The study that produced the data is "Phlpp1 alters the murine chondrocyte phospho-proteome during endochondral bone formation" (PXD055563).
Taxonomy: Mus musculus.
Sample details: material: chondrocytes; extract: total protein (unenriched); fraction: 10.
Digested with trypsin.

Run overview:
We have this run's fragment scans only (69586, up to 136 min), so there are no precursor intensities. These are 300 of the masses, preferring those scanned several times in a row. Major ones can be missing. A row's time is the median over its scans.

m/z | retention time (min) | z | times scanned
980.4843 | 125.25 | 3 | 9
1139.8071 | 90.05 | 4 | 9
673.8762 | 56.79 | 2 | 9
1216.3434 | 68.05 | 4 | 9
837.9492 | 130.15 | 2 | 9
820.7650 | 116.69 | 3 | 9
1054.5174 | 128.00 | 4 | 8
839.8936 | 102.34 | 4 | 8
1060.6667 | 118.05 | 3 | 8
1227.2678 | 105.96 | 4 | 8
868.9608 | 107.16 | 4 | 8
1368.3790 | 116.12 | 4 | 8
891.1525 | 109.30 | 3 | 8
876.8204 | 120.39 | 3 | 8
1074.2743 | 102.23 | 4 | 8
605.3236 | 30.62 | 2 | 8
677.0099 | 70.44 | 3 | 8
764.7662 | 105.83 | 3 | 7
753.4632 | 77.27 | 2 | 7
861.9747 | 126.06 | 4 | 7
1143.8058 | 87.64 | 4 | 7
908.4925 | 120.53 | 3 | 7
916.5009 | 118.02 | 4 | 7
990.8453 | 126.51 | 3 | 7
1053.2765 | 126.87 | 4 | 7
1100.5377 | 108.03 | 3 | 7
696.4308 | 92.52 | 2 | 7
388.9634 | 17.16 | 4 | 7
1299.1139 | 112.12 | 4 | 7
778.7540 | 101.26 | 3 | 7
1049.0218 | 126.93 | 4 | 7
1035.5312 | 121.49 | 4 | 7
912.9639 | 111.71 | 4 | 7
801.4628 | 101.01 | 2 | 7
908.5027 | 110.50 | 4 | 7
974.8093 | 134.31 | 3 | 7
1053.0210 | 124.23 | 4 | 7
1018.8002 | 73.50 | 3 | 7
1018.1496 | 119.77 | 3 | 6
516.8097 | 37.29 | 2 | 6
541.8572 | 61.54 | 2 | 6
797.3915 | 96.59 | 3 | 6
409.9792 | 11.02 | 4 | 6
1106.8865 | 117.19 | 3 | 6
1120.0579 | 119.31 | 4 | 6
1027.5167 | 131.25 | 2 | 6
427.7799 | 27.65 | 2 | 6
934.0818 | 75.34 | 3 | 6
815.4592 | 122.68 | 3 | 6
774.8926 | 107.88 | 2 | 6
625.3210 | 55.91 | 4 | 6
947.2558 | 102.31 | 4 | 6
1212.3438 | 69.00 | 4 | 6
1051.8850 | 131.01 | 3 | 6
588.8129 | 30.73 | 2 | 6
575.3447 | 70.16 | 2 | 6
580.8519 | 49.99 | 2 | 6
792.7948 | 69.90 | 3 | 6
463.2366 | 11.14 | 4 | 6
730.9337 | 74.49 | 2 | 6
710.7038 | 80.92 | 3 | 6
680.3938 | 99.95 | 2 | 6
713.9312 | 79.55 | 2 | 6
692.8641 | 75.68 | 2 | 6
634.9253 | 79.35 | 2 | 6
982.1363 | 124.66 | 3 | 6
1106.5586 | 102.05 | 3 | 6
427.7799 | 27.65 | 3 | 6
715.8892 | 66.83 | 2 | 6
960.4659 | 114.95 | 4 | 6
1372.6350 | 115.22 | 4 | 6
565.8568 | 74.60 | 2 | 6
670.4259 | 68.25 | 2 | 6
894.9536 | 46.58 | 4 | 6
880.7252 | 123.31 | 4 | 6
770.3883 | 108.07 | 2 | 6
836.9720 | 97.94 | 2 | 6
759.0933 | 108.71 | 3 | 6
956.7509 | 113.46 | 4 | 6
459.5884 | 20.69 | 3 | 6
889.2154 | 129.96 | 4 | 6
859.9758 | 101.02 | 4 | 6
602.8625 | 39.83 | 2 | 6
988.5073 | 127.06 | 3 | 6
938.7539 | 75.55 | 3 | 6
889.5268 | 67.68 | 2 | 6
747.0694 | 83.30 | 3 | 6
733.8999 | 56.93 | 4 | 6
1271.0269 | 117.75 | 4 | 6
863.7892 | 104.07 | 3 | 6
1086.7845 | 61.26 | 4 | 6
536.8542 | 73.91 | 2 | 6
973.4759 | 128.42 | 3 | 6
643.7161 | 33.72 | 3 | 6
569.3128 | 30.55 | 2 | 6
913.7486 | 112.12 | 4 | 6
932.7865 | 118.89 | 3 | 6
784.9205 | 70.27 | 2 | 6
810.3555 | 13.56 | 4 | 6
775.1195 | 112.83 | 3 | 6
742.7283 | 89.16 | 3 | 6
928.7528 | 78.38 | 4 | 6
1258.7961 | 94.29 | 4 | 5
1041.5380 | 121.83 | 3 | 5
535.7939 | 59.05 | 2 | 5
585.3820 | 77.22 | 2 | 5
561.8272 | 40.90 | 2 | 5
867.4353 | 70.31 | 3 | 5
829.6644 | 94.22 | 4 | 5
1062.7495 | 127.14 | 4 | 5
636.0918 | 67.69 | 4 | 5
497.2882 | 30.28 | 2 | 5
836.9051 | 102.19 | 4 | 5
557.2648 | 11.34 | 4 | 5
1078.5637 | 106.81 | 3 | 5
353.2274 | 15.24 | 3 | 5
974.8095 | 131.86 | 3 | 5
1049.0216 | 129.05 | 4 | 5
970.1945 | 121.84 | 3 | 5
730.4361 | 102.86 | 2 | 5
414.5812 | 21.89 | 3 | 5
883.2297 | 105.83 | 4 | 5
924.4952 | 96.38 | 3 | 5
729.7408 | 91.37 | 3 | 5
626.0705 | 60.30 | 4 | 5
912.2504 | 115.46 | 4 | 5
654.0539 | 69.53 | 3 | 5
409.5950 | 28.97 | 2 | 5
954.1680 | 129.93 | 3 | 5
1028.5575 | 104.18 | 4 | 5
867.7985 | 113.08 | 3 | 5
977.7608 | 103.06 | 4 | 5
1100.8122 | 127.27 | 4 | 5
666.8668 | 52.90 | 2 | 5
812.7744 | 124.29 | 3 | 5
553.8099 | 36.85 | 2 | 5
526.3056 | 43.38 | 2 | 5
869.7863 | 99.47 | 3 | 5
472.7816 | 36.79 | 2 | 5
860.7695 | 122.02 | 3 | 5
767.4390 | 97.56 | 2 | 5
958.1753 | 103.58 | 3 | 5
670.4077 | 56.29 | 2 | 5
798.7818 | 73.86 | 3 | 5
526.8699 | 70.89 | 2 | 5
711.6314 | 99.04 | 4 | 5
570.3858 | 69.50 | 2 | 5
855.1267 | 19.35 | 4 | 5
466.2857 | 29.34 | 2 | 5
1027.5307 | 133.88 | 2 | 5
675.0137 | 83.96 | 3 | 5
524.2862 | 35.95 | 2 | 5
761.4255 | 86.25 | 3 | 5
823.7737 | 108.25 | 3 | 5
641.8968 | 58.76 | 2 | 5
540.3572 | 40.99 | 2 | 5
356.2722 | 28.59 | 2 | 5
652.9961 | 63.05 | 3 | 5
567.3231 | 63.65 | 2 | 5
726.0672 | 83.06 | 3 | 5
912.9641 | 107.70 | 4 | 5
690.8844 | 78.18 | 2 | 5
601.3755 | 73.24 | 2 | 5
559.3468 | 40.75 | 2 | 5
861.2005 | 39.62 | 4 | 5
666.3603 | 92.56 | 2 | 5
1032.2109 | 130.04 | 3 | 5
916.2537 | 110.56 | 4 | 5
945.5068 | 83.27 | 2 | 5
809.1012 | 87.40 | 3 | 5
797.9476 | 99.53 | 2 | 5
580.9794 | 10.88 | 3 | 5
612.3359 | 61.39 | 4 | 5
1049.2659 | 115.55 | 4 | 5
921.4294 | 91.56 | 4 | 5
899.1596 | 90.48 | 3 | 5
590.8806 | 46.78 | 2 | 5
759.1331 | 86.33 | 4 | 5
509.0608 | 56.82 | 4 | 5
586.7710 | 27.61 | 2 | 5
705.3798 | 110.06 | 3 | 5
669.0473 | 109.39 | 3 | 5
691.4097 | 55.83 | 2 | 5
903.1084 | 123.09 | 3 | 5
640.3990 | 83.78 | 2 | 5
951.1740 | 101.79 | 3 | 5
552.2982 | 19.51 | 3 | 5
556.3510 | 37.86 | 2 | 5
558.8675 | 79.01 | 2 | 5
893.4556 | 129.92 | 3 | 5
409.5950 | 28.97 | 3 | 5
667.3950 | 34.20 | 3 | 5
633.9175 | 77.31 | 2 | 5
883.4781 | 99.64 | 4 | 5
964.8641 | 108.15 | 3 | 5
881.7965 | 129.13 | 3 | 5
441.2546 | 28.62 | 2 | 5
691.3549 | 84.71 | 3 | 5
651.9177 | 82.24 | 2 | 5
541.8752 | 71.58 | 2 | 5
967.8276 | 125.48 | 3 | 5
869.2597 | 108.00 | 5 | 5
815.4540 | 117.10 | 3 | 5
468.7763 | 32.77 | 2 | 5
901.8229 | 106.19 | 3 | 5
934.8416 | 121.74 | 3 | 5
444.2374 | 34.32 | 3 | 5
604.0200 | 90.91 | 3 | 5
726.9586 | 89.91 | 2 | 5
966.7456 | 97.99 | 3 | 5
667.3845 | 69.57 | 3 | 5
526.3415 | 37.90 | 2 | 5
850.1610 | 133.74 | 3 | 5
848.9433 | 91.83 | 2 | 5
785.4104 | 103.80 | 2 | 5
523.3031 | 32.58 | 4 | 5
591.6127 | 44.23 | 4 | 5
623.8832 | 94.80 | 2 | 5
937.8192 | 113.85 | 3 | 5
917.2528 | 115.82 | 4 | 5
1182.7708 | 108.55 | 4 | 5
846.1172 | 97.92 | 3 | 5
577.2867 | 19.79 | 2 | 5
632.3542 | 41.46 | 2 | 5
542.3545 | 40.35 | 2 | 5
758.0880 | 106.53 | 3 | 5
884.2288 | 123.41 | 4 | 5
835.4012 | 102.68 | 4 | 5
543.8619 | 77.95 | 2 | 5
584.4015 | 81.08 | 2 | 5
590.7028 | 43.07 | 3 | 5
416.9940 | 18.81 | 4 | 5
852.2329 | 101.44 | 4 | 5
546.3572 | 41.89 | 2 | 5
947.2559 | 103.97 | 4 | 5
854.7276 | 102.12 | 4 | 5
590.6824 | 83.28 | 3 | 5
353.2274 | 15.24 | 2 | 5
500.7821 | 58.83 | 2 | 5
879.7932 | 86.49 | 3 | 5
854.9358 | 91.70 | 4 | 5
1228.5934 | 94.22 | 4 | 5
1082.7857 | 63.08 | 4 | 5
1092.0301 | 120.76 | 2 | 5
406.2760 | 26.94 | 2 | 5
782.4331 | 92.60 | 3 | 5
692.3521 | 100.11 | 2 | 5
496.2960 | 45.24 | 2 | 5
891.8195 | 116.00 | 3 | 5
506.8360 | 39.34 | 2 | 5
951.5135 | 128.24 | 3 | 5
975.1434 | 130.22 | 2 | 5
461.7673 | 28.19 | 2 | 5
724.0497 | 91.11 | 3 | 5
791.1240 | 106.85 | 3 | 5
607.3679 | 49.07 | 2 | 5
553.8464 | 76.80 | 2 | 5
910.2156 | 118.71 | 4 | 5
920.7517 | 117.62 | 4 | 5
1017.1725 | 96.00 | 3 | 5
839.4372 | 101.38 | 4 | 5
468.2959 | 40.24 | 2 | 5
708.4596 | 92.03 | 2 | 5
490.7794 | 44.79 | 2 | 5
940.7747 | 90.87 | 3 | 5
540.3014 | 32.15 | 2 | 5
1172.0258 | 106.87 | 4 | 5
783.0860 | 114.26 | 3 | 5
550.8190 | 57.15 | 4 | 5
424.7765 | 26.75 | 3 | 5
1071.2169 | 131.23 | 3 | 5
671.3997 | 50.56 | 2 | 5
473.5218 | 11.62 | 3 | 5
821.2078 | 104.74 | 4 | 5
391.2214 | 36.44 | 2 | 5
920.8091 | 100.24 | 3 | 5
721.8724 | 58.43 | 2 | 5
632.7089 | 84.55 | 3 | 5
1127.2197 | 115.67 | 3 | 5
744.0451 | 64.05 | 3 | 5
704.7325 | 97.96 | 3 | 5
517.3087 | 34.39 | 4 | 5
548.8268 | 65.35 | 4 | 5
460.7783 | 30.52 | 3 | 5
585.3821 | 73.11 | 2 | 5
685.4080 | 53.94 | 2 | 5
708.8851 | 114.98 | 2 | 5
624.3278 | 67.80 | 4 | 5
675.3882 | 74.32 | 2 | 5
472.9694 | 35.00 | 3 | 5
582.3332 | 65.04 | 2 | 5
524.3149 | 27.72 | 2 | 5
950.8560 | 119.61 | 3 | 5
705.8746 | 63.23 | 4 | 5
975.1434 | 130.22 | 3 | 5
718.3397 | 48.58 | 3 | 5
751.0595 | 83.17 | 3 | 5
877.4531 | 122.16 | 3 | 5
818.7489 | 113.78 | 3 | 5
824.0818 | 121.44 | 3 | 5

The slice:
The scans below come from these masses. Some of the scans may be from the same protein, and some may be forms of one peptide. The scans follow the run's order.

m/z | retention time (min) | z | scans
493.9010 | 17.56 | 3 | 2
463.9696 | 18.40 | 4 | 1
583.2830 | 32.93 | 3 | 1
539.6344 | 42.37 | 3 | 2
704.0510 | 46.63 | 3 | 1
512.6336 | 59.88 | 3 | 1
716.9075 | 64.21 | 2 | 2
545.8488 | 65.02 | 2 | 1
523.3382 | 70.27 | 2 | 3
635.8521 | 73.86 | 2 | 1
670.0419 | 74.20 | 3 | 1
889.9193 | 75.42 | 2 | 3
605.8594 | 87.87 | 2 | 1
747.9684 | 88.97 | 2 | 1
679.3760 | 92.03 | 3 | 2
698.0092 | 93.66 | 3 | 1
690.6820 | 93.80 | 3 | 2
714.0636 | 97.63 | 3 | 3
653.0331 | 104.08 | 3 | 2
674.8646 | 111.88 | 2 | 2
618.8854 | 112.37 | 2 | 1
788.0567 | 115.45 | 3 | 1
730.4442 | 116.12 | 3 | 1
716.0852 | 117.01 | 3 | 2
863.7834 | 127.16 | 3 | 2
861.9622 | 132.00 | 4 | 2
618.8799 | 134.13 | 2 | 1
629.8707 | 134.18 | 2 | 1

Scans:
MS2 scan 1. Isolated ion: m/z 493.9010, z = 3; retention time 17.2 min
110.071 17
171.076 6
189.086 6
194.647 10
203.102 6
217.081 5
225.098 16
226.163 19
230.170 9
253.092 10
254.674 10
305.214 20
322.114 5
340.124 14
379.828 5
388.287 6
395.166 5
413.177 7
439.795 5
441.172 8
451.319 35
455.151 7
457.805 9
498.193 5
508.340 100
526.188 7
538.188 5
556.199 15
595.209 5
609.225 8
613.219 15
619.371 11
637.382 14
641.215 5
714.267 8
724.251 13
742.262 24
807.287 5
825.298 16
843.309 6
Peak annotations: imm(H) 110.071, a2+ 189.086, b2+ 217.081, internal-SH 225.098, y1++ 226.163, internal-HD 253.092, y2++ 254.674, tag ion 305.214, internal-DSH-H2O 322.114, internal-DSH 340.124, a4+ 413.177, b4+ 441.172, y1+ 451.319, internal-DSHD 455.151, y2+ 508.340, b5-H2O+ 538.188, b5+ 556.199, b6-H2O+ 595.209, b6+ 613.219, y3-H2O+ 619.371, y3+ 637.382, a7+ 714.267, b7-H2O+ 724.251, b7+ 742.262, b8-H2O+ 825.298, b8+ 843.309
Candidates:
  TDSHDGETEGK(tmtpro): 0.99
Source protein: Docking protein 1 (Dok1, P97465)

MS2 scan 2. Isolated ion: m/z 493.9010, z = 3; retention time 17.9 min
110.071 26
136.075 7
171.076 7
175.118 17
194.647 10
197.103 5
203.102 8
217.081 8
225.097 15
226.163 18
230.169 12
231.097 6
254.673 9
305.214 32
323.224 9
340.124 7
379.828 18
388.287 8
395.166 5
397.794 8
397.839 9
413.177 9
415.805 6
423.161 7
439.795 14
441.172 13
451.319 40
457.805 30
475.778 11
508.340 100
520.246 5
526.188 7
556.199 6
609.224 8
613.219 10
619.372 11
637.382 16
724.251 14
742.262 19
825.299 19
The same precursor as scan 1. Recurring here: scan 1's b5+, b6+, b7+, y1+, y1++, y2+, y2++ and y3+.
Peak annotations: imm(H) 110.071, internal-SH-CO 197.103, internal-ET-CO 203.102, b2+ 217.081, internal-SH 225.097, y1++ 226.163, internal-ET 231.097, y2++ 254.673, tag ion 305.214, internal-DSH 340.124, a4+ 413.177, b4-H2O+ 423.161, b4+ 441.172, y1+ 451.319, y2+ 508.340, b5+ 556.199, b6+ 613.219, y3-H2O+ 619.372, y3+ 637.382, b7-H2O+ 724.251, b7+ 742.262, b8-H2O+ 825.299
Candidates:
  TDSHDGETEGK(tmtpro): 0.99
Source protein: Docking protein 1 (Dok1, P97465)

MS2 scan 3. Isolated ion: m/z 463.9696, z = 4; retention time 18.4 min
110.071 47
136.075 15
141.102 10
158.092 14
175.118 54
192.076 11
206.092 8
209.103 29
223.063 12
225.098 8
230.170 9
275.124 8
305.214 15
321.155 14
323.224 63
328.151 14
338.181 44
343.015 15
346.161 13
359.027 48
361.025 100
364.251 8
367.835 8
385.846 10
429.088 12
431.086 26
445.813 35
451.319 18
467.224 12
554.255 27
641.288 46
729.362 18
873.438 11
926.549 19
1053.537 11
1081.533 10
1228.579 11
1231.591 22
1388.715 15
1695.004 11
Peak annotations: imm(H) 110.071, imm(Y) 136.075, y1-NH3+ 158.092, y1+ 175.118, tag ion 305.214, y2-NH3+ 321.155, y2+ 338.181, y3+ 467.224, y4+ 554.255, y5+ 641.288, a7+ 1053.537, b7+ 1081.533
Candidates:
  (tmtpro)-AHHSSQEMSSEYR: 0.99
Source protein: Ethanolamine-phosphate cytidylyltransferase (Pcyt2, Q922E4)

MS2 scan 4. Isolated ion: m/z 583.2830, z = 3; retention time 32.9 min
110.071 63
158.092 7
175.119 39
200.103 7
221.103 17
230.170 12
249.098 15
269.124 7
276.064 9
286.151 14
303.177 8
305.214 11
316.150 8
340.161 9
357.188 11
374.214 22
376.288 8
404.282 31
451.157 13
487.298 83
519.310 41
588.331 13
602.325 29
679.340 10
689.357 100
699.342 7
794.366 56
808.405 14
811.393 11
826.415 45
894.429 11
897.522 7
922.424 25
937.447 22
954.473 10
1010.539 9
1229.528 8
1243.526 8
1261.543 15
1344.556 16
Peak annotations: imm(H) 110.071, y1-NH3+ 158.092, y1+ 175.119, internal-AQ 200.103, internal-DC(cam) 276.064, y2-NH3+ 286.151, y2+ 303.177, tag ion 305.214, internal-SDI 316.150, y3-NH3+ 357.188, y3+ 374.214, a1+ 376.288, b1+ 404.282, y4+ 487.298, b2+ 519.310, y5+ 602.325, b3+ 679.340, y6+ 689.357, b4+ 794.366, y7-H2O+ 808.405, y7+ 826.415, a5+ 894.429, b5+ 922.424, y8-NH3+ 937.447, y8+ 954.473, y10+ 1229.528, b8-H2O+ 1243.526, b8+ 1261.543, y11+ 1344.556
Candidates:
  (tmtpro)-VDC(cam)DQHSDIAQR: 0.99
Source protein: Endoplasmic reticulum resident protein 44 (Erp44, Q9D1Q6)

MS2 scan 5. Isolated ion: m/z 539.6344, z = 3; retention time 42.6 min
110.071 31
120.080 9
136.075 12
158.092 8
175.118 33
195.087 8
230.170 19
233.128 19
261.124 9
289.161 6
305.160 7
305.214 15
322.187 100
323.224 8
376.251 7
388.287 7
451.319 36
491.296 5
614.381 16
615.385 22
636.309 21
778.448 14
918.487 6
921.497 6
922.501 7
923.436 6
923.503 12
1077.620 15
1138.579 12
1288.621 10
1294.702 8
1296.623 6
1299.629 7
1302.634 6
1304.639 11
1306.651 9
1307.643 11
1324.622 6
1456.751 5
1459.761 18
Peak annotations: imm(F) 120.080, y1-NH3+ 158.092, y1+ 175.118, y2-NH3+ 305.160, tag ion 305.214, y2+ 322.187, b3++ 491.296, y5+ 636.309
Candidates:
  (tmtpro)-EK(tmtpro)DQADFR: 0.90
Source protein: Far upstream element (FUSE) binding protein 3 (Fubp3, Q3TIX6)

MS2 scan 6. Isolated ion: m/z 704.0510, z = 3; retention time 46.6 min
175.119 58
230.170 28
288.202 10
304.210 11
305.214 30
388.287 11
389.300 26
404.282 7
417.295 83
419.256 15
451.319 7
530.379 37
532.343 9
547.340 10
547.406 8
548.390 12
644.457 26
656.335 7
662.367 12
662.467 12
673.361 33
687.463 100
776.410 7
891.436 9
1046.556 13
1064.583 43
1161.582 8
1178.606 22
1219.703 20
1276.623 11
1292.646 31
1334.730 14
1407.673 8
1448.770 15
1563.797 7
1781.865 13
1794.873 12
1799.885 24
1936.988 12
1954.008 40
Peak annotations: y1+ 175.119, tag ion 305.214, b2+ 547.340, y6-NH3+ 656.335, b3+ 662.367, y6+ 673.361, b4+ 776.410, b5+ 891.436, y8+ 1219.703, y9+ 1334.730, y10+ 1448.770, y11+ 1563.797
Candidates:
  (tmtpro)-LEN(deam)NDNK(tmtpro)PVTNSR: 0.98
Source protein: YTH domain-containing family protein 1 (Ythdf1, P59326) (or a close relative)

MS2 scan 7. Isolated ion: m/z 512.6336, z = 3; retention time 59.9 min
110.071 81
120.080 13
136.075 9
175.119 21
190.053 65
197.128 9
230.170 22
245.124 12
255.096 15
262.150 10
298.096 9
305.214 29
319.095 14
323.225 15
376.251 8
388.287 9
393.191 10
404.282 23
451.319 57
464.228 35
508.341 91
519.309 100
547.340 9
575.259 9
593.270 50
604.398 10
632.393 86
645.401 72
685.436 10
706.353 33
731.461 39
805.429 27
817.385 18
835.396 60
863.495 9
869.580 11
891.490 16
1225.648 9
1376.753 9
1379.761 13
Peak annotations: imm(H) 110.071, internal-C(cam)H 298.096, tag ion 305.214, b1+ 404.282, y1+ 451.319, y2+ 508.341, b2+ 519.309, a3+ 604.398, b3+ 632.393, y3+ 645.401, b4+ 731.461, y4+ 805.429, a5+ 863.495, b5+ 891.490
Candidates:
  (tmtpro)-VDLVC(cam)HGK(tmtpro): 0.99
Source protein: Ethanolamine-phosphate cytidylyltransferase (Pcyt2, Q922E4)

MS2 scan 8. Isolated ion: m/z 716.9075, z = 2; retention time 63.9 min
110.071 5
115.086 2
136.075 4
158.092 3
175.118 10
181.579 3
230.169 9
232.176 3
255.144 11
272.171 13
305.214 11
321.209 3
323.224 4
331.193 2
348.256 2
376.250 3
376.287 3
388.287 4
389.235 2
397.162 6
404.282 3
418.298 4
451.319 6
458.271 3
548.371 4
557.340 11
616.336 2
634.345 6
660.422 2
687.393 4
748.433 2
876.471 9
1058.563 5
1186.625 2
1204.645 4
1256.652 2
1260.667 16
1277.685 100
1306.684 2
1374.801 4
Peak annotations: y1-NH3+ 158.092, y1+ 175.118, y2-NH3+ 255.144, y2+ 272.171, tag ion 305.214, a1+ 348.256, b1+ 376.250, y4+ 458.271, y5+ 557.340, b5-H2O+ 616.336, b5+ 634.345, b7+ 876.471
Candidates:
  (tmtpro)-AGGGSIEVSVPR: 0.99
Source protein: Far upstream element (FUSE) binding protein 3 (Fubp3, Q3TIX6)

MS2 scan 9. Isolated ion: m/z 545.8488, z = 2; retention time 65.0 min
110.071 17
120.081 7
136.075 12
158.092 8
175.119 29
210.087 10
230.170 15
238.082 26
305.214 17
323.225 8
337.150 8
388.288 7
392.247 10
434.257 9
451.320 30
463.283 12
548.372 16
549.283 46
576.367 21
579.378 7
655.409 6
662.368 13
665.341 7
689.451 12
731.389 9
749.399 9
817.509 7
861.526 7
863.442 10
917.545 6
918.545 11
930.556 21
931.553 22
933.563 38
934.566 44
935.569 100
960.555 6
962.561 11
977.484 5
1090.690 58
Peak annotations: y1-NH3+ 158.092, y1+ 175.119, tag ion 305.214, b1+ 392.247, b2+ 463.283, a3+ 548.372, b3+ 576.367, b4+ 689.451, b5+ 817.509, precursor+ 1090.690
Candidates:
  (tmtpro)-SAILQVR: 0.98
Source protein: RNA-binding protein NOB1 (Nob1, Q8BW10)

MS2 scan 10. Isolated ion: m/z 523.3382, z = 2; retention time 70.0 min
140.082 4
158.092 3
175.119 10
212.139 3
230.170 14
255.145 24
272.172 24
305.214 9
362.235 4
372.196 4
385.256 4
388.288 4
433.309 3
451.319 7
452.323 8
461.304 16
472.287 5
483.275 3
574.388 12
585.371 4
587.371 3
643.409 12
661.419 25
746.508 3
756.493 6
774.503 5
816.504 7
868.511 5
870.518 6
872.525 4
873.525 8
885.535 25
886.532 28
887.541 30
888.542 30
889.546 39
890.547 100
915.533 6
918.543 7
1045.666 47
Peak annotations: y1-NH3+ 158.092, y1+ 175.119, y2-NH3+ 255.145, y2+ 272.172, tag ion 305.214, b1+ 362.235, y3+ 385.256, a2+ 433.309, b2+ 461.304, y4+ 472.287, b3+ 574.388, y5+ 585.371, b4-H2O+ 643.409, b4+ 661.419, a5+ 746.508, b5-H2O+ 756.493, b5+ 774.503, precursor+ 1045.666
Candidates:
  (tmtpro)-GVISIPR: 0.50
  (tmtpro)-GVIISPR: 0.25
The peaks leave doubt about the order of one residue pair.

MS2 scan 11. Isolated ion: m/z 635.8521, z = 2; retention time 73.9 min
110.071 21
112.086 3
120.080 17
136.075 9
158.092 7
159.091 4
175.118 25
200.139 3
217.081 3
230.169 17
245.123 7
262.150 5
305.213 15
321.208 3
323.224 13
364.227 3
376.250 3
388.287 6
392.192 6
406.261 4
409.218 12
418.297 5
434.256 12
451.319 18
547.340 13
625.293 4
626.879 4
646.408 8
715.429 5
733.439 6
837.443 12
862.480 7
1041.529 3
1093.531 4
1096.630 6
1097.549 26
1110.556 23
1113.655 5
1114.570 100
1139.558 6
Peak annotations: imm(R-NH3) 112.086, imm(F) 120.080, y1-NH3+ 158.092, y1+ 175.118, y2-NH3+ 245.123, y2+ 262.150, tag ion 305.213, y3-NH3+ 392.192, a1+ 406.261, y3+ 409.218, b1+ 434.256, b2+ 547.340, y5+ 625.293, b3+ 646.408, b4-H2O+ 715.429, b4+ 733.439, y7+ 837.443, b5+ 862.480
Candidates:
  (tmtpro)-ELVSEFSR: 0.99
Source protein: Receptor tyrosine-protein kinase erbB-2 (Erbb2, P70424)

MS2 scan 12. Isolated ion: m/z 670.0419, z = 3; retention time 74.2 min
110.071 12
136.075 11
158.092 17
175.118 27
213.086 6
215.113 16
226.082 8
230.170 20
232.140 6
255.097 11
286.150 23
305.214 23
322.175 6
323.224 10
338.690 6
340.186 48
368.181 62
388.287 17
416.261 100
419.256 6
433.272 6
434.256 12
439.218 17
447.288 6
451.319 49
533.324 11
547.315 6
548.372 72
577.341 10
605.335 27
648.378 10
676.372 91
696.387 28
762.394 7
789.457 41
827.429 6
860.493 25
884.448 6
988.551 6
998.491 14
Peak annotations: tag ion 305.214, b2+ 419.256, y1+ 451.319, y2+ 548.372, a3+ 577.341, b3+ 605.335, a4+ 648.378, b4+ 676.372, b5+ 789.457, b6+ 860.493, b7+ 988.551
Candidates:
  (tmtpro)-GGWALAQTENQPK(tmtpro): 0.99
Source protein: Docking protein 1 (Dok1, P97465)

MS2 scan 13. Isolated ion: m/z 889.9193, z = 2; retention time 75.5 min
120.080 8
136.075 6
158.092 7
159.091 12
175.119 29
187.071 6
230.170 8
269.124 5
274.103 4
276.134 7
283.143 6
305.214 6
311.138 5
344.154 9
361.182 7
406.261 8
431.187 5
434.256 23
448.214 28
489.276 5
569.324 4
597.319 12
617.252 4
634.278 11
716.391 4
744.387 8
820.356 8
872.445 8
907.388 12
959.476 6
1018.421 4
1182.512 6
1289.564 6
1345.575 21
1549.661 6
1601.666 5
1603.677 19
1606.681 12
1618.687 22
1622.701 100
Peak annotations: imm(F) 120.080, imm(Y) 136.075, y1-NH3+ 158.092, imm(W) 159.091, y1+ 175.119, internal-GE 187.071, internal-GES 274.103, internal-FQ 276.134, internal-YF-CO 283.143, tag ion 305.214, internal-YF 311.138, y3-NH3+ 344.154, y3+ 361.182, a1+ 406.261, y4-NH3+ 431.187, b1+ 434.256, y4+ 448.214, a2+ 569.324, b2+ 597.319, y6-NH3+ 617.252, y6+ 634.278, a3+ 716.391, b3+ 744.387, y7+ 820.356, b4+ 872.445, y8+ 907.388, b5+ 959.476, y9-NH3+ 1018.421, y10+ 1182.512, y11+ 1345.575
Candidates:
  (tmtpro)-EYFQSWGESGER: 0.99
Source protein: Lanosterol 14-alpha demethylase (Cyp51a1, Q8K0C4)

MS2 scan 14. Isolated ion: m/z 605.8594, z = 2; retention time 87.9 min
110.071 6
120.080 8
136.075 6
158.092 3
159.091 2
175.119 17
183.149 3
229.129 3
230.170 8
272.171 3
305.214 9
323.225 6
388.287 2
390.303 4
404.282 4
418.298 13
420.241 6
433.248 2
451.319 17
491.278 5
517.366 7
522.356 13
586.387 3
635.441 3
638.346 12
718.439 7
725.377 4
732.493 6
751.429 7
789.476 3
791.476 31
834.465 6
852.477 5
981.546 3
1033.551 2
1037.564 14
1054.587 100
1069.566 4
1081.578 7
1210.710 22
Peak annotations: imm(F) 120.080, y1-NH3+ 158.092, y1+ 175.119, y2-NH3+ 229.129, tag ion 305.214, b1+ 420.241, b2+ 491.278, b3+ 638.346, b4+ 751.429, y7+ 791.476, b5-H2O+ 834.465, b5+ 852.477, precursor+ 1210.710
Candidates:
  (tmtpro)-DAFLTLAR: 0.99
Source protein: Histone acetyltransferase p300 (Ep300, B2RWS6) (or a close relative)

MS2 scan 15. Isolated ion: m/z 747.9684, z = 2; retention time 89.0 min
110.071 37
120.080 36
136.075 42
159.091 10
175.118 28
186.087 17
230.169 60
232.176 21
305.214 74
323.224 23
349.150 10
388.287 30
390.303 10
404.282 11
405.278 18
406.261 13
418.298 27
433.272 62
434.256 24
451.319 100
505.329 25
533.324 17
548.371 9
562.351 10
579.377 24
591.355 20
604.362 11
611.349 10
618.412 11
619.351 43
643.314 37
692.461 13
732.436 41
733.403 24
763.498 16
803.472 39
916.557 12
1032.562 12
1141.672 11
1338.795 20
Peak annotations: imm(W) 159.091, tag ion 305.214, a1+ 405.278, b1+ 433.272, y1+ 451.319, y2-NH3+ 562.351, y2+ 579.377, a2+ 591.355, b2+ 619.351, y3+ 692.461, b3+ 732.436, y4+ 763.498, b4+ 803.472, b5+ 916.557
Candidates:
  (tmtpro)-QWLAIQK(tmtpro): 0.99
Source protein: Protein AATF (Aatf, Q9JKX4)

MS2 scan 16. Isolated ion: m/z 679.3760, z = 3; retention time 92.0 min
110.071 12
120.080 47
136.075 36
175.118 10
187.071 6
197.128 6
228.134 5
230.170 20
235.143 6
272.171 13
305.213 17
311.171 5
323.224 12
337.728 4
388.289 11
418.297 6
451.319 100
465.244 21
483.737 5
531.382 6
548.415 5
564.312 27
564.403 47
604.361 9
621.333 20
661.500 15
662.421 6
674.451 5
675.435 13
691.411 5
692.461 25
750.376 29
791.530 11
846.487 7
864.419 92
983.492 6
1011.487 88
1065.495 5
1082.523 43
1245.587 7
Peak annotations: imm(F) 120.080, imm(Y) 136.075, internal-GE 187.071, internal-VQ 228.134, tag ion 305.213, y1+ 451.319, b1+ 465.244, b2+ 564.312, y2+ 564.403, b3+ 621.333, y3-H2O+ 674.451, y3-NH3+ 675.435, y3+ 692.461, b4+ 750.376, y4+ 791.530, b5+ 864.419, a6+ 983.492, b6+ 1011.487, b7-NH3+ 1065.495, b7+ 1082.523, b8+ 1245.587
Candidates:
  (tmtpro)-C(cam)VGENFAYVQIK(tmtpro): 0.99
Source protein: Lanosterol 14-alpha demethylase (Cyp51a1, Q8K0C4)

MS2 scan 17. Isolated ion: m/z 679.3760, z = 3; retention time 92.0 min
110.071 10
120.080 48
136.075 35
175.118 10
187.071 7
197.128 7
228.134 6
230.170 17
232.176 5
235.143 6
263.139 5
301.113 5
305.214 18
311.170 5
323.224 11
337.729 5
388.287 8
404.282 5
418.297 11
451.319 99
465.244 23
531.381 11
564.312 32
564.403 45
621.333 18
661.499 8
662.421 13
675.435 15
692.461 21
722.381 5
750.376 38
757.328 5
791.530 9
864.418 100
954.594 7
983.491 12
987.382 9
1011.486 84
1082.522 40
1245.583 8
The same precursor as scan 16 and at about the same time. Recurring here: that scan's b5+, b6+, b7+, b8+, y1+, y2+, y3+ and y4+.
Peak annotations: imm(F) 120.080, imm(Y) 136.075, internal-GE 187.071, internal-VQ 228.134, internal-YV-CO 235.143, internal-YV 263.139, internal-GEN 301.113, tag ion 305.214, y1+ 451.319, b1+ 465.244, b2+ 564.312, y2+ 564.403, b3+ 621.333, y3-NH3+ 675.435, y3+ 692.461, a4+ 722.381, b4+ 750.376, y4+ 791.530, b5+ 864.418, y5+ 954.594, a6+ 983.491, b6+ 1011.486, b7+ 1082.522, b8+ 1245.583
Candidates:
  (tmtpro)-C(cam)VGENFAYVQIK(tmtpro): 0.99
Source protein: Lanosterol 14-alpha demethylase (Cyp51a1, Q8K0C4)

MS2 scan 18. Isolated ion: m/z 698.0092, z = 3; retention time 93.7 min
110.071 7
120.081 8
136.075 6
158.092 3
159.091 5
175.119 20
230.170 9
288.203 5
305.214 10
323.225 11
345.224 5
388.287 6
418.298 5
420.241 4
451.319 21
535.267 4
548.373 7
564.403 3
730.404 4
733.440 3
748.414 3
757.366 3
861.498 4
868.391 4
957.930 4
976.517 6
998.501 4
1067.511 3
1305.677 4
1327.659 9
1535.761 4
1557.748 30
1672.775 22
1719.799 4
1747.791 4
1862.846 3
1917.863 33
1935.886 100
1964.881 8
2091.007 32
Peak annotations: imm(F) 120.081, y1-NH3+ 158.092, y1+ 175.119, tag ion 305.214, y3+ 345.224, b1+ 420.241, b2+ 535.267, y8+ 976.517, y11+ 1305.677, y13+ 1557.748, y14+ 1672.775, a12+ 1719.799, b12+ 1747.791
Candidates:
  (tmtpro)-DDTESLEIFQNEVAR, carrying a sodium ion in place of a proton (+21.982 Da) at an undetermined site: 0.40
Source protein: Endoplasmic reticulum resident protein 44 (Erp44, Q9D1Q6), if the peptide is right

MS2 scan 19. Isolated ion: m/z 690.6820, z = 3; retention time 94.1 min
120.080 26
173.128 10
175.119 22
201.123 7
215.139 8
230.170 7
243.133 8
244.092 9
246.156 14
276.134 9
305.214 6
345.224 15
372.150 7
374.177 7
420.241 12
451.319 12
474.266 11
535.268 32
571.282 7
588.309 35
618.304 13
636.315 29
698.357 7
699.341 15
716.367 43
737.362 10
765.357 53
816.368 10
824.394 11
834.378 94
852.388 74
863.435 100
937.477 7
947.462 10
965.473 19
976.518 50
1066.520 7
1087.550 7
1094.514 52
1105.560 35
Peak annotations: imm(F) 120.080, internal-SL-CO 173.128, y1+ 175.119, internal-SL 201.123, internal-LE-CO 215.139, internal-LE 243.133, internal-NE 244.092, y2+ 246.156, internal-FQ 276.134, tag ion 305.214, y3+ 345.224, internal-QNE 372.150, b1+ 420.241, y4+ 474.266, b2+ 535.268, y5-NH3+ 571.282, y5+ 588.309, b3-H2O+ 618.304, b3+ 636.315, y6-H2O+ 698.357, y6-NH3+ 699.341, y6+ 716.367, a4+ 737.362, b4+ 765.357, a5+ 824.394, b5-H2O+ 834.378, b5+ 852.388, y7+ 863.435, a6+ 937.477, b6-H2O+ 947.462, b6+ 965.473, y8+ 976.518, a7+ 1066.520, y9-H2O+ 1087.550, b7+ 1094.514, y9+ 1105.560
Candidates:
  (tmtpro)-DDTESLEIFQNEVAR: 0.99
Source protein: Endoplasmic reticulum resident protein 44 (Erp44, Q9D1Q6)

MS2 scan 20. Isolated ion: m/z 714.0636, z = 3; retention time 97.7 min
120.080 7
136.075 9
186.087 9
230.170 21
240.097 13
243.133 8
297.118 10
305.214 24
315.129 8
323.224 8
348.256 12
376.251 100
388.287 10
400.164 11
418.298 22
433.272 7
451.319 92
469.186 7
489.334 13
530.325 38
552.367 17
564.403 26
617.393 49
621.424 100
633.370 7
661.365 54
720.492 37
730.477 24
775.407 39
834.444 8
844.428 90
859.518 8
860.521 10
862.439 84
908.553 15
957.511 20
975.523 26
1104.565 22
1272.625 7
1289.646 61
Peak annotations: internal-QG 186.087, internal-LE 243.133, internal-EQG-H2O 297.118, tag ion 305.214, internal-EQG 315.129, a1+ 348.256, b1+ 376.251, internal-PGMN 400.164, y1+ 451.319, b3+ 530.325, y2+ 564.403, y3+ 621.424, a4+ 633.370, b4+ 661.365, y4+ 720.492, b5+ 775.407, y13++ 834.444, b6-H2O+ 844.428, b6+ 862.439, y6+ 908.553, b7-H2O+ 957.511, b7+ 975.523, b8+ 1104.565, b10-NH3+ 1272.625, b10+ 1289.646
Candidates:
  (tmtpro)-APGMNSLEQGMVGLK(tmtpro): 0.99
Source protein: YTH domain-containing family protein 1 (Ythdf1, P59326)

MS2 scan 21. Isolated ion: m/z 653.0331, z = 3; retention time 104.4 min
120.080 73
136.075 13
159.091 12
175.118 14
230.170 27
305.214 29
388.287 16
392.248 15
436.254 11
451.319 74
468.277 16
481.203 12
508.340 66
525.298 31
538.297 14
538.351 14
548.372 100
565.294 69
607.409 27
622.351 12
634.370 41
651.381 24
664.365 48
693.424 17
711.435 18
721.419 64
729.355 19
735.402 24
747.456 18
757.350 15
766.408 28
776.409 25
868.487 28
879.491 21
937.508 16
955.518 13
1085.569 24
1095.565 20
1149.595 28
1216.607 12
Peak annotations: imm(F) 120.080, imm(Y) 136.075, tag ion 305.214, y1+ 451.319, b1+ 468.277, y2+ 508.340, b2+ 525.298, y3+ 607.409, b3+ 622.351, a4+ 693.424, b4+ 721.419, b5+ 868.487, b6-H2O+ 937.508, b6+ 955.518
Candidates:
  (tmtpro)-YGPVFSFTM(ox)VGK(tmtpro): 0.90
Source protein: Lanosterol 14-alpha demethylase (Cyp51a1, Q8K0C4)

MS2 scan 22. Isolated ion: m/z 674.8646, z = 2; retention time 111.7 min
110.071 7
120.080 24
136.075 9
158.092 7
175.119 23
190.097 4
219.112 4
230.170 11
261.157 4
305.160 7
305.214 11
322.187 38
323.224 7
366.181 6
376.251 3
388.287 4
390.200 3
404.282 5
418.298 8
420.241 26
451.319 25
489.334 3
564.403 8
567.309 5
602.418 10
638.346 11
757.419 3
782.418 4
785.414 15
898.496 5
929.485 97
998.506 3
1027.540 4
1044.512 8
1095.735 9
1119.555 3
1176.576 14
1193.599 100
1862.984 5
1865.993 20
Peak annotations: imm(F) 120.080, y1-NH3+ 158.092, y1+ 175.119, internal-FA 219.112, internal-FL 261.157, y2-NH3+ 305.160, tag ion 305.214, y2+ 322.187, internal-FAF 366.181, internal-FLE 390.200, b1+ 420.241, b2+ 567.309, b3+ 638.346, a4+ 757.419, y6+ 782.418, b4+ 785.414, b5+ 898.496, y7+ 929.485, b6+ 1027.540
Candidates:
  (tmtpro)-N(deam)FAFLEFR: 0.99
Source protein: Splicing factor U2AF 65 kDa subunit (U2af2, P26369)

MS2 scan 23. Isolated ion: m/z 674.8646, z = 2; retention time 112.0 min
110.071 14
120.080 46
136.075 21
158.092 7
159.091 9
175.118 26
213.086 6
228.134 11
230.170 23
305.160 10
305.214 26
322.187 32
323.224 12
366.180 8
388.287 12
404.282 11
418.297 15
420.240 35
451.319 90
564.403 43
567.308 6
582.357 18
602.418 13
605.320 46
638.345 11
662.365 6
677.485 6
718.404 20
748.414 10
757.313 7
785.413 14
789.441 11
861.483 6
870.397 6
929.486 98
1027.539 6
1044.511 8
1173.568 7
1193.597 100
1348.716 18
Same precursor as scan 22 and at about the same time. The peaks in common include scan 22's b1+, b2+, b3+, b4+, b6+, y1+, y2+ and y7+.
Peak annotations: imm(F) 120.080, y1-NH3+ 158.092, y1+ 175.118, y2-NH3+ 305.160, tag ion 305.214, y2+ 322.187, internal-FAF 366.180, b1+ 420.240, b2+ 567.308, b3+ 638.345, b4+ 785.413, y7+ 929.486, b6+ 1027.539, precursor+ 1348.716
Candidates:
  (tmtpro)-N(deam)FAFLEFR: 0.99
Source protein: Splicing factor U2AF 65 kDa subunit (U2af2, P26369)

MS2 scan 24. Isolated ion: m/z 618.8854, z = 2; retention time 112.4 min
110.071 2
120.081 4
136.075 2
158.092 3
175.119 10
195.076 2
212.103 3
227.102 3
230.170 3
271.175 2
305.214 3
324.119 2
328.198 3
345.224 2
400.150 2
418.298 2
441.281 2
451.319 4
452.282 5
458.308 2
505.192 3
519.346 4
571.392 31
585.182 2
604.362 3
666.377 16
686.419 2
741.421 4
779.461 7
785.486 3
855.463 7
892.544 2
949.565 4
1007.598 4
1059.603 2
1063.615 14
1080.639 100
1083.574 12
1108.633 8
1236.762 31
Peak annotations: imm(F) 120.081, y1-NH3+ 158.092, y1+ 175.119, y2-NH3+ 271.175, tag ion 305.214, y3-NH3+ 328.198, y3+ 345.224, y4-NH3+ 441.281, b1+ 452.282, y4+ 458.308, y5+ 571.392, b3+ 666.377, y6+ 686.419, b4+ 779.461, y7+ 785.486, b5+ 892.544, b6+ 949.565, precursor+ 1236.762
Candidates:
  (tmtpro)-FVDILGLR: 0.99
Source protein: Beta-catenin-like protein 1 (Ctnnbl1, Q9CWL8)

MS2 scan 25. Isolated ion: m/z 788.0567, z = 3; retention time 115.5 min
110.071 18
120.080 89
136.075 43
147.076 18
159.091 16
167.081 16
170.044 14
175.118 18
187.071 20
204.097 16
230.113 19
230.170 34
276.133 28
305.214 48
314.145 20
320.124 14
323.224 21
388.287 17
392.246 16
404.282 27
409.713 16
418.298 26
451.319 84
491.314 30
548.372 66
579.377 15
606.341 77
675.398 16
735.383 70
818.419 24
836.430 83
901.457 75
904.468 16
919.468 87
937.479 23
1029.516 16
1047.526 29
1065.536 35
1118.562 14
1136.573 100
Peak annotations: imm(F) 120.080, y1+ 147.076, y2-NH3+ 187.071, y2+ 204.097, internal-TQ 230.113, internal-FQ 276.133, tag ion 305.214, y3-H2O+ 314.145, internal-FDG 320.124, b1+ 392.246, b2+ 491.314, b3+ 606.341, b4+ 735.383, b5-H2O+ 818.419, b5+ 836.430, b6-H2O+ 919.468, b6+ 937.479, b7-H2O+ 1047.526, b7+ 1065.536, b8-H2O+ 1118.562, b8+ 1136.573
Candidates:
  (tmtpro)-SVDETTQAMAFDGIIFQGQ: 0.99
Source protein: Splicing factor U2AF 65 kDa subunit (U2af2, P26369)

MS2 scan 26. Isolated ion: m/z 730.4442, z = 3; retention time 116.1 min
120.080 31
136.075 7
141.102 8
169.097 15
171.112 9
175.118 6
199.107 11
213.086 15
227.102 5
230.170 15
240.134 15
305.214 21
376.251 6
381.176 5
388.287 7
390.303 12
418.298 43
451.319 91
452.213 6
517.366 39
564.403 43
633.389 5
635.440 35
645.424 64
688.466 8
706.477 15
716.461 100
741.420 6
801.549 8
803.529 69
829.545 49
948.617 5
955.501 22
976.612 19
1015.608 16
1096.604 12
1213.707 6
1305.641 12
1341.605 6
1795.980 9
Peak annotations: imm(F) 120.080, internal-PA-CO 141.102, internal-PA 169.097, internal-PT-CO 171.112, internal-PT 199.107, internal-PD 213.086, internal-PAA 240.134, tag ion 305.214, internal-PDPA 381.176, a1+ 390.303, b1+ 418.298, y1+ 451.319, internal-PDPAA 452.213, b2+ 517.366, y2+ 564.403, y3+ 635.440, b3+ 645.424, y4-H2O+ 688.466, y4+ 706.477, b4+ 716.461, a5+ 801.549, y5+ 803.529, b5+ 829.545, a6+ 948.617, b6+ 976.612, y7+ 1015.608, y9+ 1213.707
Candidates:
  (tmtpro)-LVQAIFPTPDPAALK(tmtpro): 0.99
Source protein: Histone acetyltransferase p300 (Ep300, B2RWS6) (or a close relative)

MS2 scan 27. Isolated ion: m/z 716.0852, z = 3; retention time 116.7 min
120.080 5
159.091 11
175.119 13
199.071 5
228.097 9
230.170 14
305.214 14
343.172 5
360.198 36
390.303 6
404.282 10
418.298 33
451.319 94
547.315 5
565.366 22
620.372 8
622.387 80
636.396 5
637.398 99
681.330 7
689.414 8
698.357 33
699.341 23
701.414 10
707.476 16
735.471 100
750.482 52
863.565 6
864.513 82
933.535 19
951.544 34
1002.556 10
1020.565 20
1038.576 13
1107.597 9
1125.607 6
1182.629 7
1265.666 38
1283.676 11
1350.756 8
Peak annotations: imm(F) 120.080, imm(W) 159.091, tag ion 305.214, a1+ 390.303, b1+ 418.298, y1+ 451.319, b2+ 565.366, y2-NH3+ 620.372, b3+ 622.387, y2+ 637.398, a4+ 707.476, b4+ 735.471, y3+ 750.482, y4+ 863.565, b5+ 864.513, b6-H2O+ 933.535, b6+ 951.544, b7-H2O+ 1020.565, b7+ 1038.576, b8-H2O+ 1107.597, b8+ 1125.607, b9+ 1182.629, b10-H2O+ 1265.666, b10+ 1283.676
Candidates:
  (tmtpro)-LFGIESSSGTILWK(tmtpro): 0.99
Source protein: ER membrane protein complex subunit 1 (Emc1, Q8C7X2)

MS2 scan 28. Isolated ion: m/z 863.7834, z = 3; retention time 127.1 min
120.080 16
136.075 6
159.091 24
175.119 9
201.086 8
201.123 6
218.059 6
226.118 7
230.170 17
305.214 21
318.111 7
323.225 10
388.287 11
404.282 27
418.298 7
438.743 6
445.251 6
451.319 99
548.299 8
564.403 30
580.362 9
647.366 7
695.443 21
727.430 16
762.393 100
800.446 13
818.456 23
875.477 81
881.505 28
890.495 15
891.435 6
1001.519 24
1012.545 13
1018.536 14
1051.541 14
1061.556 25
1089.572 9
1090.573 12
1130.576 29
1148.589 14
Peak annotations: imm(W) 159.091, internal-GC(cam) 218.059, tag ion 305.214, internal-MGE 318.111, y1+ 451.319, b2+ 548.299, y2+ 564.403, b3+ 647.366, y3+ 695.443, b4+ 762.393, b5+ 875.477, y5+ 881.505, y6+ 1012.545, b6+ 1061.556, b7-H2O+ 1130.576, b7+ 1148.589
Candidates:
  (tmtpro)-ENVDIWSVGC(cam)IMGEMIK(tmtpro): 0.99
Source protein: Stress-activated protein kinase JNK (Mapk8, G3X8U9)
Probably mixed in: (tmtpro)-VPSTEAEALASSLMGLFEK(tmtpro) [z=3] - y2+ 580.362, y3+ 727.430, b5+ 818.456, b7+ 1018.536, b8+ 1089.572

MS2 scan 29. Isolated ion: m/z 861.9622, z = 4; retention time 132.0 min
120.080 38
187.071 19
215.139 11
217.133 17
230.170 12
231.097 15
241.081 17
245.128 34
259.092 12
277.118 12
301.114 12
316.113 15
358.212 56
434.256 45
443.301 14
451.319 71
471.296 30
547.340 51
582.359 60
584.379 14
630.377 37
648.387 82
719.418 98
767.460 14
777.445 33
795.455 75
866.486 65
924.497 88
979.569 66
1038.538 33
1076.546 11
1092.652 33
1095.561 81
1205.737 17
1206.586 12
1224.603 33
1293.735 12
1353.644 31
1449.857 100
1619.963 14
Peak annotations: imm(F) 120.080, internal-GE 187.071, internal-IT 215.139, internal-PF-CO 217.133, internal-TE 231.097, internal-EE-H2O 241.081, internal-PF 245.128, internal-EE 259.092, internal-FE 277.118, internal-ENG 301.114, internal-GEE 316.113, internal-LPF 358.212, b1+ 434.256, y1+ 451.319, internal-LPFL 471.296, b2+ 547.340, y2+ 582.359, internal-PFLIL 584.379, b3-H2O+ 630.377, b3+ 648.387, y3+ 719.418, a4+ 767.460, b4-H2O+ 777.445, b4+ 795.455, y4+ 866.486, b5+ 924.497, y5+ 979.569, b6+ 1038.538, y6+ 1092.652, b7+ 1095.561, y7+ 1205.737, b8-H2O+ 1206.586, b8+ 1224.603, b9+ 1353.644, y9+ 1449.857, y11+ 1619.963
Candidates:
  (tmtpro)-EITFENGEELTEEGLPFLILFHMK(tmtpro): 0.99
Source protein: Endoplasmic reticulum resident protein 44 (Erp44, Q9D1Q6)

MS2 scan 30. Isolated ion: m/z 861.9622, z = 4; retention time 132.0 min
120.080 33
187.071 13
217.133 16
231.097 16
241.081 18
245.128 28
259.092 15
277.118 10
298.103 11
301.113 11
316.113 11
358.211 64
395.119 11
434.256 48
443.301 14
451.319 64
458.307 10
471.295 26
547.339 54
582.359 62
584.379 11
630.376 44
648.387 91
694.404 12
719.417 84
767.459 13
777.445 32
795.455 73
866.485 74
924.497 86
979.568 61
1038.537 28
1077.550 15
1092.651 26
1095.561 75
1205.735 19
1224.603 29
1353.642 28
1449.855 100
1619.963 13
The same precursor as scan 29 and at about the same time. Shared peaks include that scan's y2+, y3+, y4+, y5+, y6+, y7+, y9+ and y11+.
Peak annotations: imm(F) 120.080, internal-GE 187.071, internal-PF-CO 217.133, internal-TE 231.097, internal-EE-H2O 241.081, internal-PF 245.128, internal-EE 259.092, internal-FE 277.118, internal-GEE-H2O 298.103, internal-ENG 301.113, internal-GEE 316.113, internal-LPF 358.211, b1+ 434.256, y1+ 451.319, internal-LPFL 471.295, b2+ 547.339, y2+ 582.359, internal-PFLIL 584.379, b3-H2O+ 630.376, b3+ 648.387, y3+ 719.417, a4+ 767.459, b4-H2O+ 777.445, b4+ 795.455, y4+ 866.485, b5+ 924.497, y5+ 979.568, b6+ 1038.537, b7-H2O+ 1077.550, y6+ 1092.651, b7+ 1095.561, y7+ 1205.735, b8+ 1224.603, b9+ 1353.642, y9+ 1449.855, y11+ 1619.963
Candidates:
  (tmtpro)-EITFENGEELTEEGLPFLILFHMK(tmtpro): 0.99
Source protein: Endoplasmic reticulum resident protein 44 (Erp44, Q9D1Q6)

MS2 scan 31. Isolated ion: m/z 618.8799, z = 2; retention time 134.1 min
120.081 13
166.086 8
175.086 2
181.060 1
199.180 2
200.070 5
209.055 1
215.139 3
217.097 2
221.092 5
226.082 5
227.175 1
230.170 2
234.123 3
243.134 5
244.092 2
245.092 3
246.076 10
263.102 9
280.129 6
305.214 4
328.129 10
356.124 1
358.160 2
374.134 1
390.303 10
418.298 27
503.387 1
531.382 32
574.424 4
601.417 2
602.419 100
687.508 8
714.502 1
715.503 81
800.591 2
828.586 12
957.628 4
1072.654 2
Peak annotations: imm(F) 120.081, y1+ 166.086, internal-LL-CO 199.180, internal-LE-CO 215.139, internal-EN-H2O 226.082, internal-LL 227.175, internal-LE 243.134, internal-EN 244.092, y2-NH3+ 263.102, y2+ 280.129, tag ion 305.214, a1+ 390.303, b1+ 418.298, a2+ 503.387, b2+ 531.382, a3+ 574.424, b3+ 602.419, a4+ 687.508, b4+ 715.503, a5+ 800.591, b5+ 828.586, b6+ 957.628
Candidates:
  (tmtpro)-ILALLENF: 0.99
Source protein: Beta-catenin-like protein 1 (Ctnnbl1, Q9CWL8)

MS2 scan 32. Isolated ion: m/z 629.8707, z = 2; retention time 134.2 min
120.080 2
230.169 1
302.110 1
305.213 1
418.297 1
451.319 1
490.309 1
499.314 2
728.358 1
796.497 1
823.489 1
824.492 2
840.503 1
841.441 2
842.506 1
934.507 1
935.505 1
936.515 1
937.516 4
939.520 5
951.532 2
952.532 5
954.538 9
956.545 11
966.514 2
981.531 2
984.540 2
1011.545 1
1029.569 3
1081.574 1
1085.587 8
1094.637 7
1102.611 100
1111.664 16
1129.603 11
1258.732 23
Peak annotations: imm(F) 120.080, tag ion 305.213, b1+ 418.297, y6+ 728.358, y7+ 841.441, precursor+ 1258.732
Candidates:
  (tmtpro)-ILALLENF plus a sodium ion in place of a proton (+21.982 Da), site not determined: 0.40
Source protein: Beta-catenin-like protein 1 (Ctnnbl1, Q9CWL8), if the peptide is right

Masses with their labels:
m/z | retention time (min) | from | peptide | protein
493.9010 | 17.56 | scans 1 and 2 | TDSHDGETEGK(tmtpro) | Dok1
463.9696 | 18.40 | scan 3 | (tmtpro)-AHHSSQEMSSEYR | Pcyt2
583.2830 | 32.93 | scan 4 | (tmtpro)-VDC(cam)DQHSDIAQR | Erp44
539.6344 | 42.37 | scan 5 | (tmtpro)-EK(tmtpro)DQADFR | Fubp3
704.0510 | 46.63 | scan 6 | (tmtpro)-LEN(deam)NDNK(tmtpro)PVTNSR | Ythdf1 (or a close relative)
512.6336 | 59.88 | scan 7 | (tmtpro)-VDLVC(cam)HGK(tmtpro) | Pcyt2
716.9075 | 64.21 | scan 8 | (tmtpro)-AGGGSIEVSVPR | Fubp3
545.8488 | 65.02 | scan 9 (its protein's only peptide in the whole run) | (tmtpro)-SAILQVR | Nob1 (rests on one peptide)
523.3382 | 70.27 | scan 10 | (tmtpro)-GVISIPR (only a guess) | -
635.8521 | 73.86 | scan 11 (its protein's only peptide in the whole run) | (tmtpro)-ELVSEFSR | Erbb2 (rests on one peptide)
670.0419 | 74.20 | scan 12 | (tmtpro)-GGWALAQTENQPK(tmtpro) | Dok1
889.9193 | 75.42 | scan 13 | (tmtpro)-EYFQSWGESGER | Cyp51a1
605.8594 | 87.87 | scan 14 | (tmtpro)-DAFLTLAR | Ep300 (or a close relative)
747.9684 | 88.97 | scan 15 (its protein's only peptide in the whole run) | (tmtpro)-QWLAIQK(tmtpro) | Aatf (rests on one peptide)
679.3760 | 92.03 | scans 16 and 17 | (tmtpro)-C(cam)VGENFAYVQIK(tmtpro) | Cyp51a1
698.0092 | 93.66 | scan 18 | (tmtpro)-DDTESLEIFQNEVAR with a sodium ion in place of a proton (+21.982 Da); the site is not settled (only a guess) | Erp44, if the peptide is right
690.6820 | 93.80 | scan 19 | (tmtpro)-DDTESLEIFQNEVAR | Erp44
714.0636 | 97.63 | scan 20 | (tmtpro)-APGMNSLEQGMVGLK(tmtpro) | Ythdf1
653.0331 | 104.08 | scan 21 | (tmtpro)-YGPVFSFTM(ox)VGK(tmtpro) | Cyp51a1
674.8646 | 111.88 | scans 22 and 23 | (tmtpro)-N(deam)FAFLEFR | U2af2
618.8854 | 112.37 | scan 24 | (tmtpro)-FVDILGLR | Ctnnbl1
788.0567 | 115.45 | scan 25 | (tmtpro)-SVDETTQAMAFDGIIFQGQ | U2af2
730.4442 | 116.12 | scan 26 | (tmtpro)-LVQAIFPTPDPAALK(tmtpro) | Ep300 (or a close relative)
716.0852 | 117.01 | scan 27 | (tmtpro)-LFGIESSSGTILWK(tmtpro) | Emc1
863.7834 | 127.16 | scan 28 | (tmtpro)-ENVDIWSVGC(cam)IMGEMIK(tmtpro) | Mapk8
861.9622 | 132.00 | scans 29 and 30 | (tmtpro)-EITFENGEELTEEGLPFLILFHMK(tmtpro) | Erp44
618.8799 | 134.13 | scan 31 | (tmtpro)-ILALLENF | Ctnnbl1
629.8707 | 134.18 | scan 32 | (tmtpro)-ILALLENF and a sodium ion in place of a proton (+21.982 Da), position not fixed by the fragments (only a guess) | Ctnnbl1, if the peptide is right

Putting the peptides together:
- Scans 1, 2 and 12: 2 peptides of Docking protein 1 (Dok1, P97465). These scans cover residues 122-134 and 267-277 of its 482 residues.
- Scans 3 and 7: 2 peptides of Ethanolamine-phosphate cytidylyltransferase (Pcyt2, Q922E4). These scans cover residues 159-171 and 320-327 of its 404 residues.
- Scans 4, 19, 29 and 30: 3 peptides of Endoplasmic reticulum resident protein 44 (Erp44, Q9D1Q6). These scans cover residues 90-101 and 247-285 of its 406 residues. Scan 18 may belong here too.
- Scans 5 and 8: 2 peptides of Far upstream element (FUSE) binding protein 3 (Fubp3, Q3TIX6). These scans cover residues 234-241 and 251-262 of its 575 residues.
- Scans 6 and 20: 2 peptides of YTH domain-containing family protein 1 (Ythdf1, P59326). These scans cover residues 177-191 and 494-506 of its 559 residues. 1 of the peptides could also come from a close relative.
- Scans 13, 16, 17 and 21: 3 peptides of Lanosterol 14-alpha demethylase (Cyp51a1, Q8K0C4). These scans cover residues 92-103, 181-192 and 449-460 of its 503 residues.
- Scans 14 and 26: 2 peptides of Histone acetyltransferase p300 (Ep300, B2RWS6). These scans cover residues 588-602 and 1627-1634 of its 2412 residues. Each could also come from a close relative.
- Scans 22, 23 and 25: 2 peptides of Splicing factor U2AF 65 kDa subunit (U2af2, P26369). These scans cover residues 196-222 of its 475 residues.
- Scans 24 and 31: 2 peptides of Beta-catenin-like protein 1 (Ctnnbl1, Q9CWL8). These scans cover residues 373-380 and 556-563 of its 563 residues. Scan 32 may belong here too.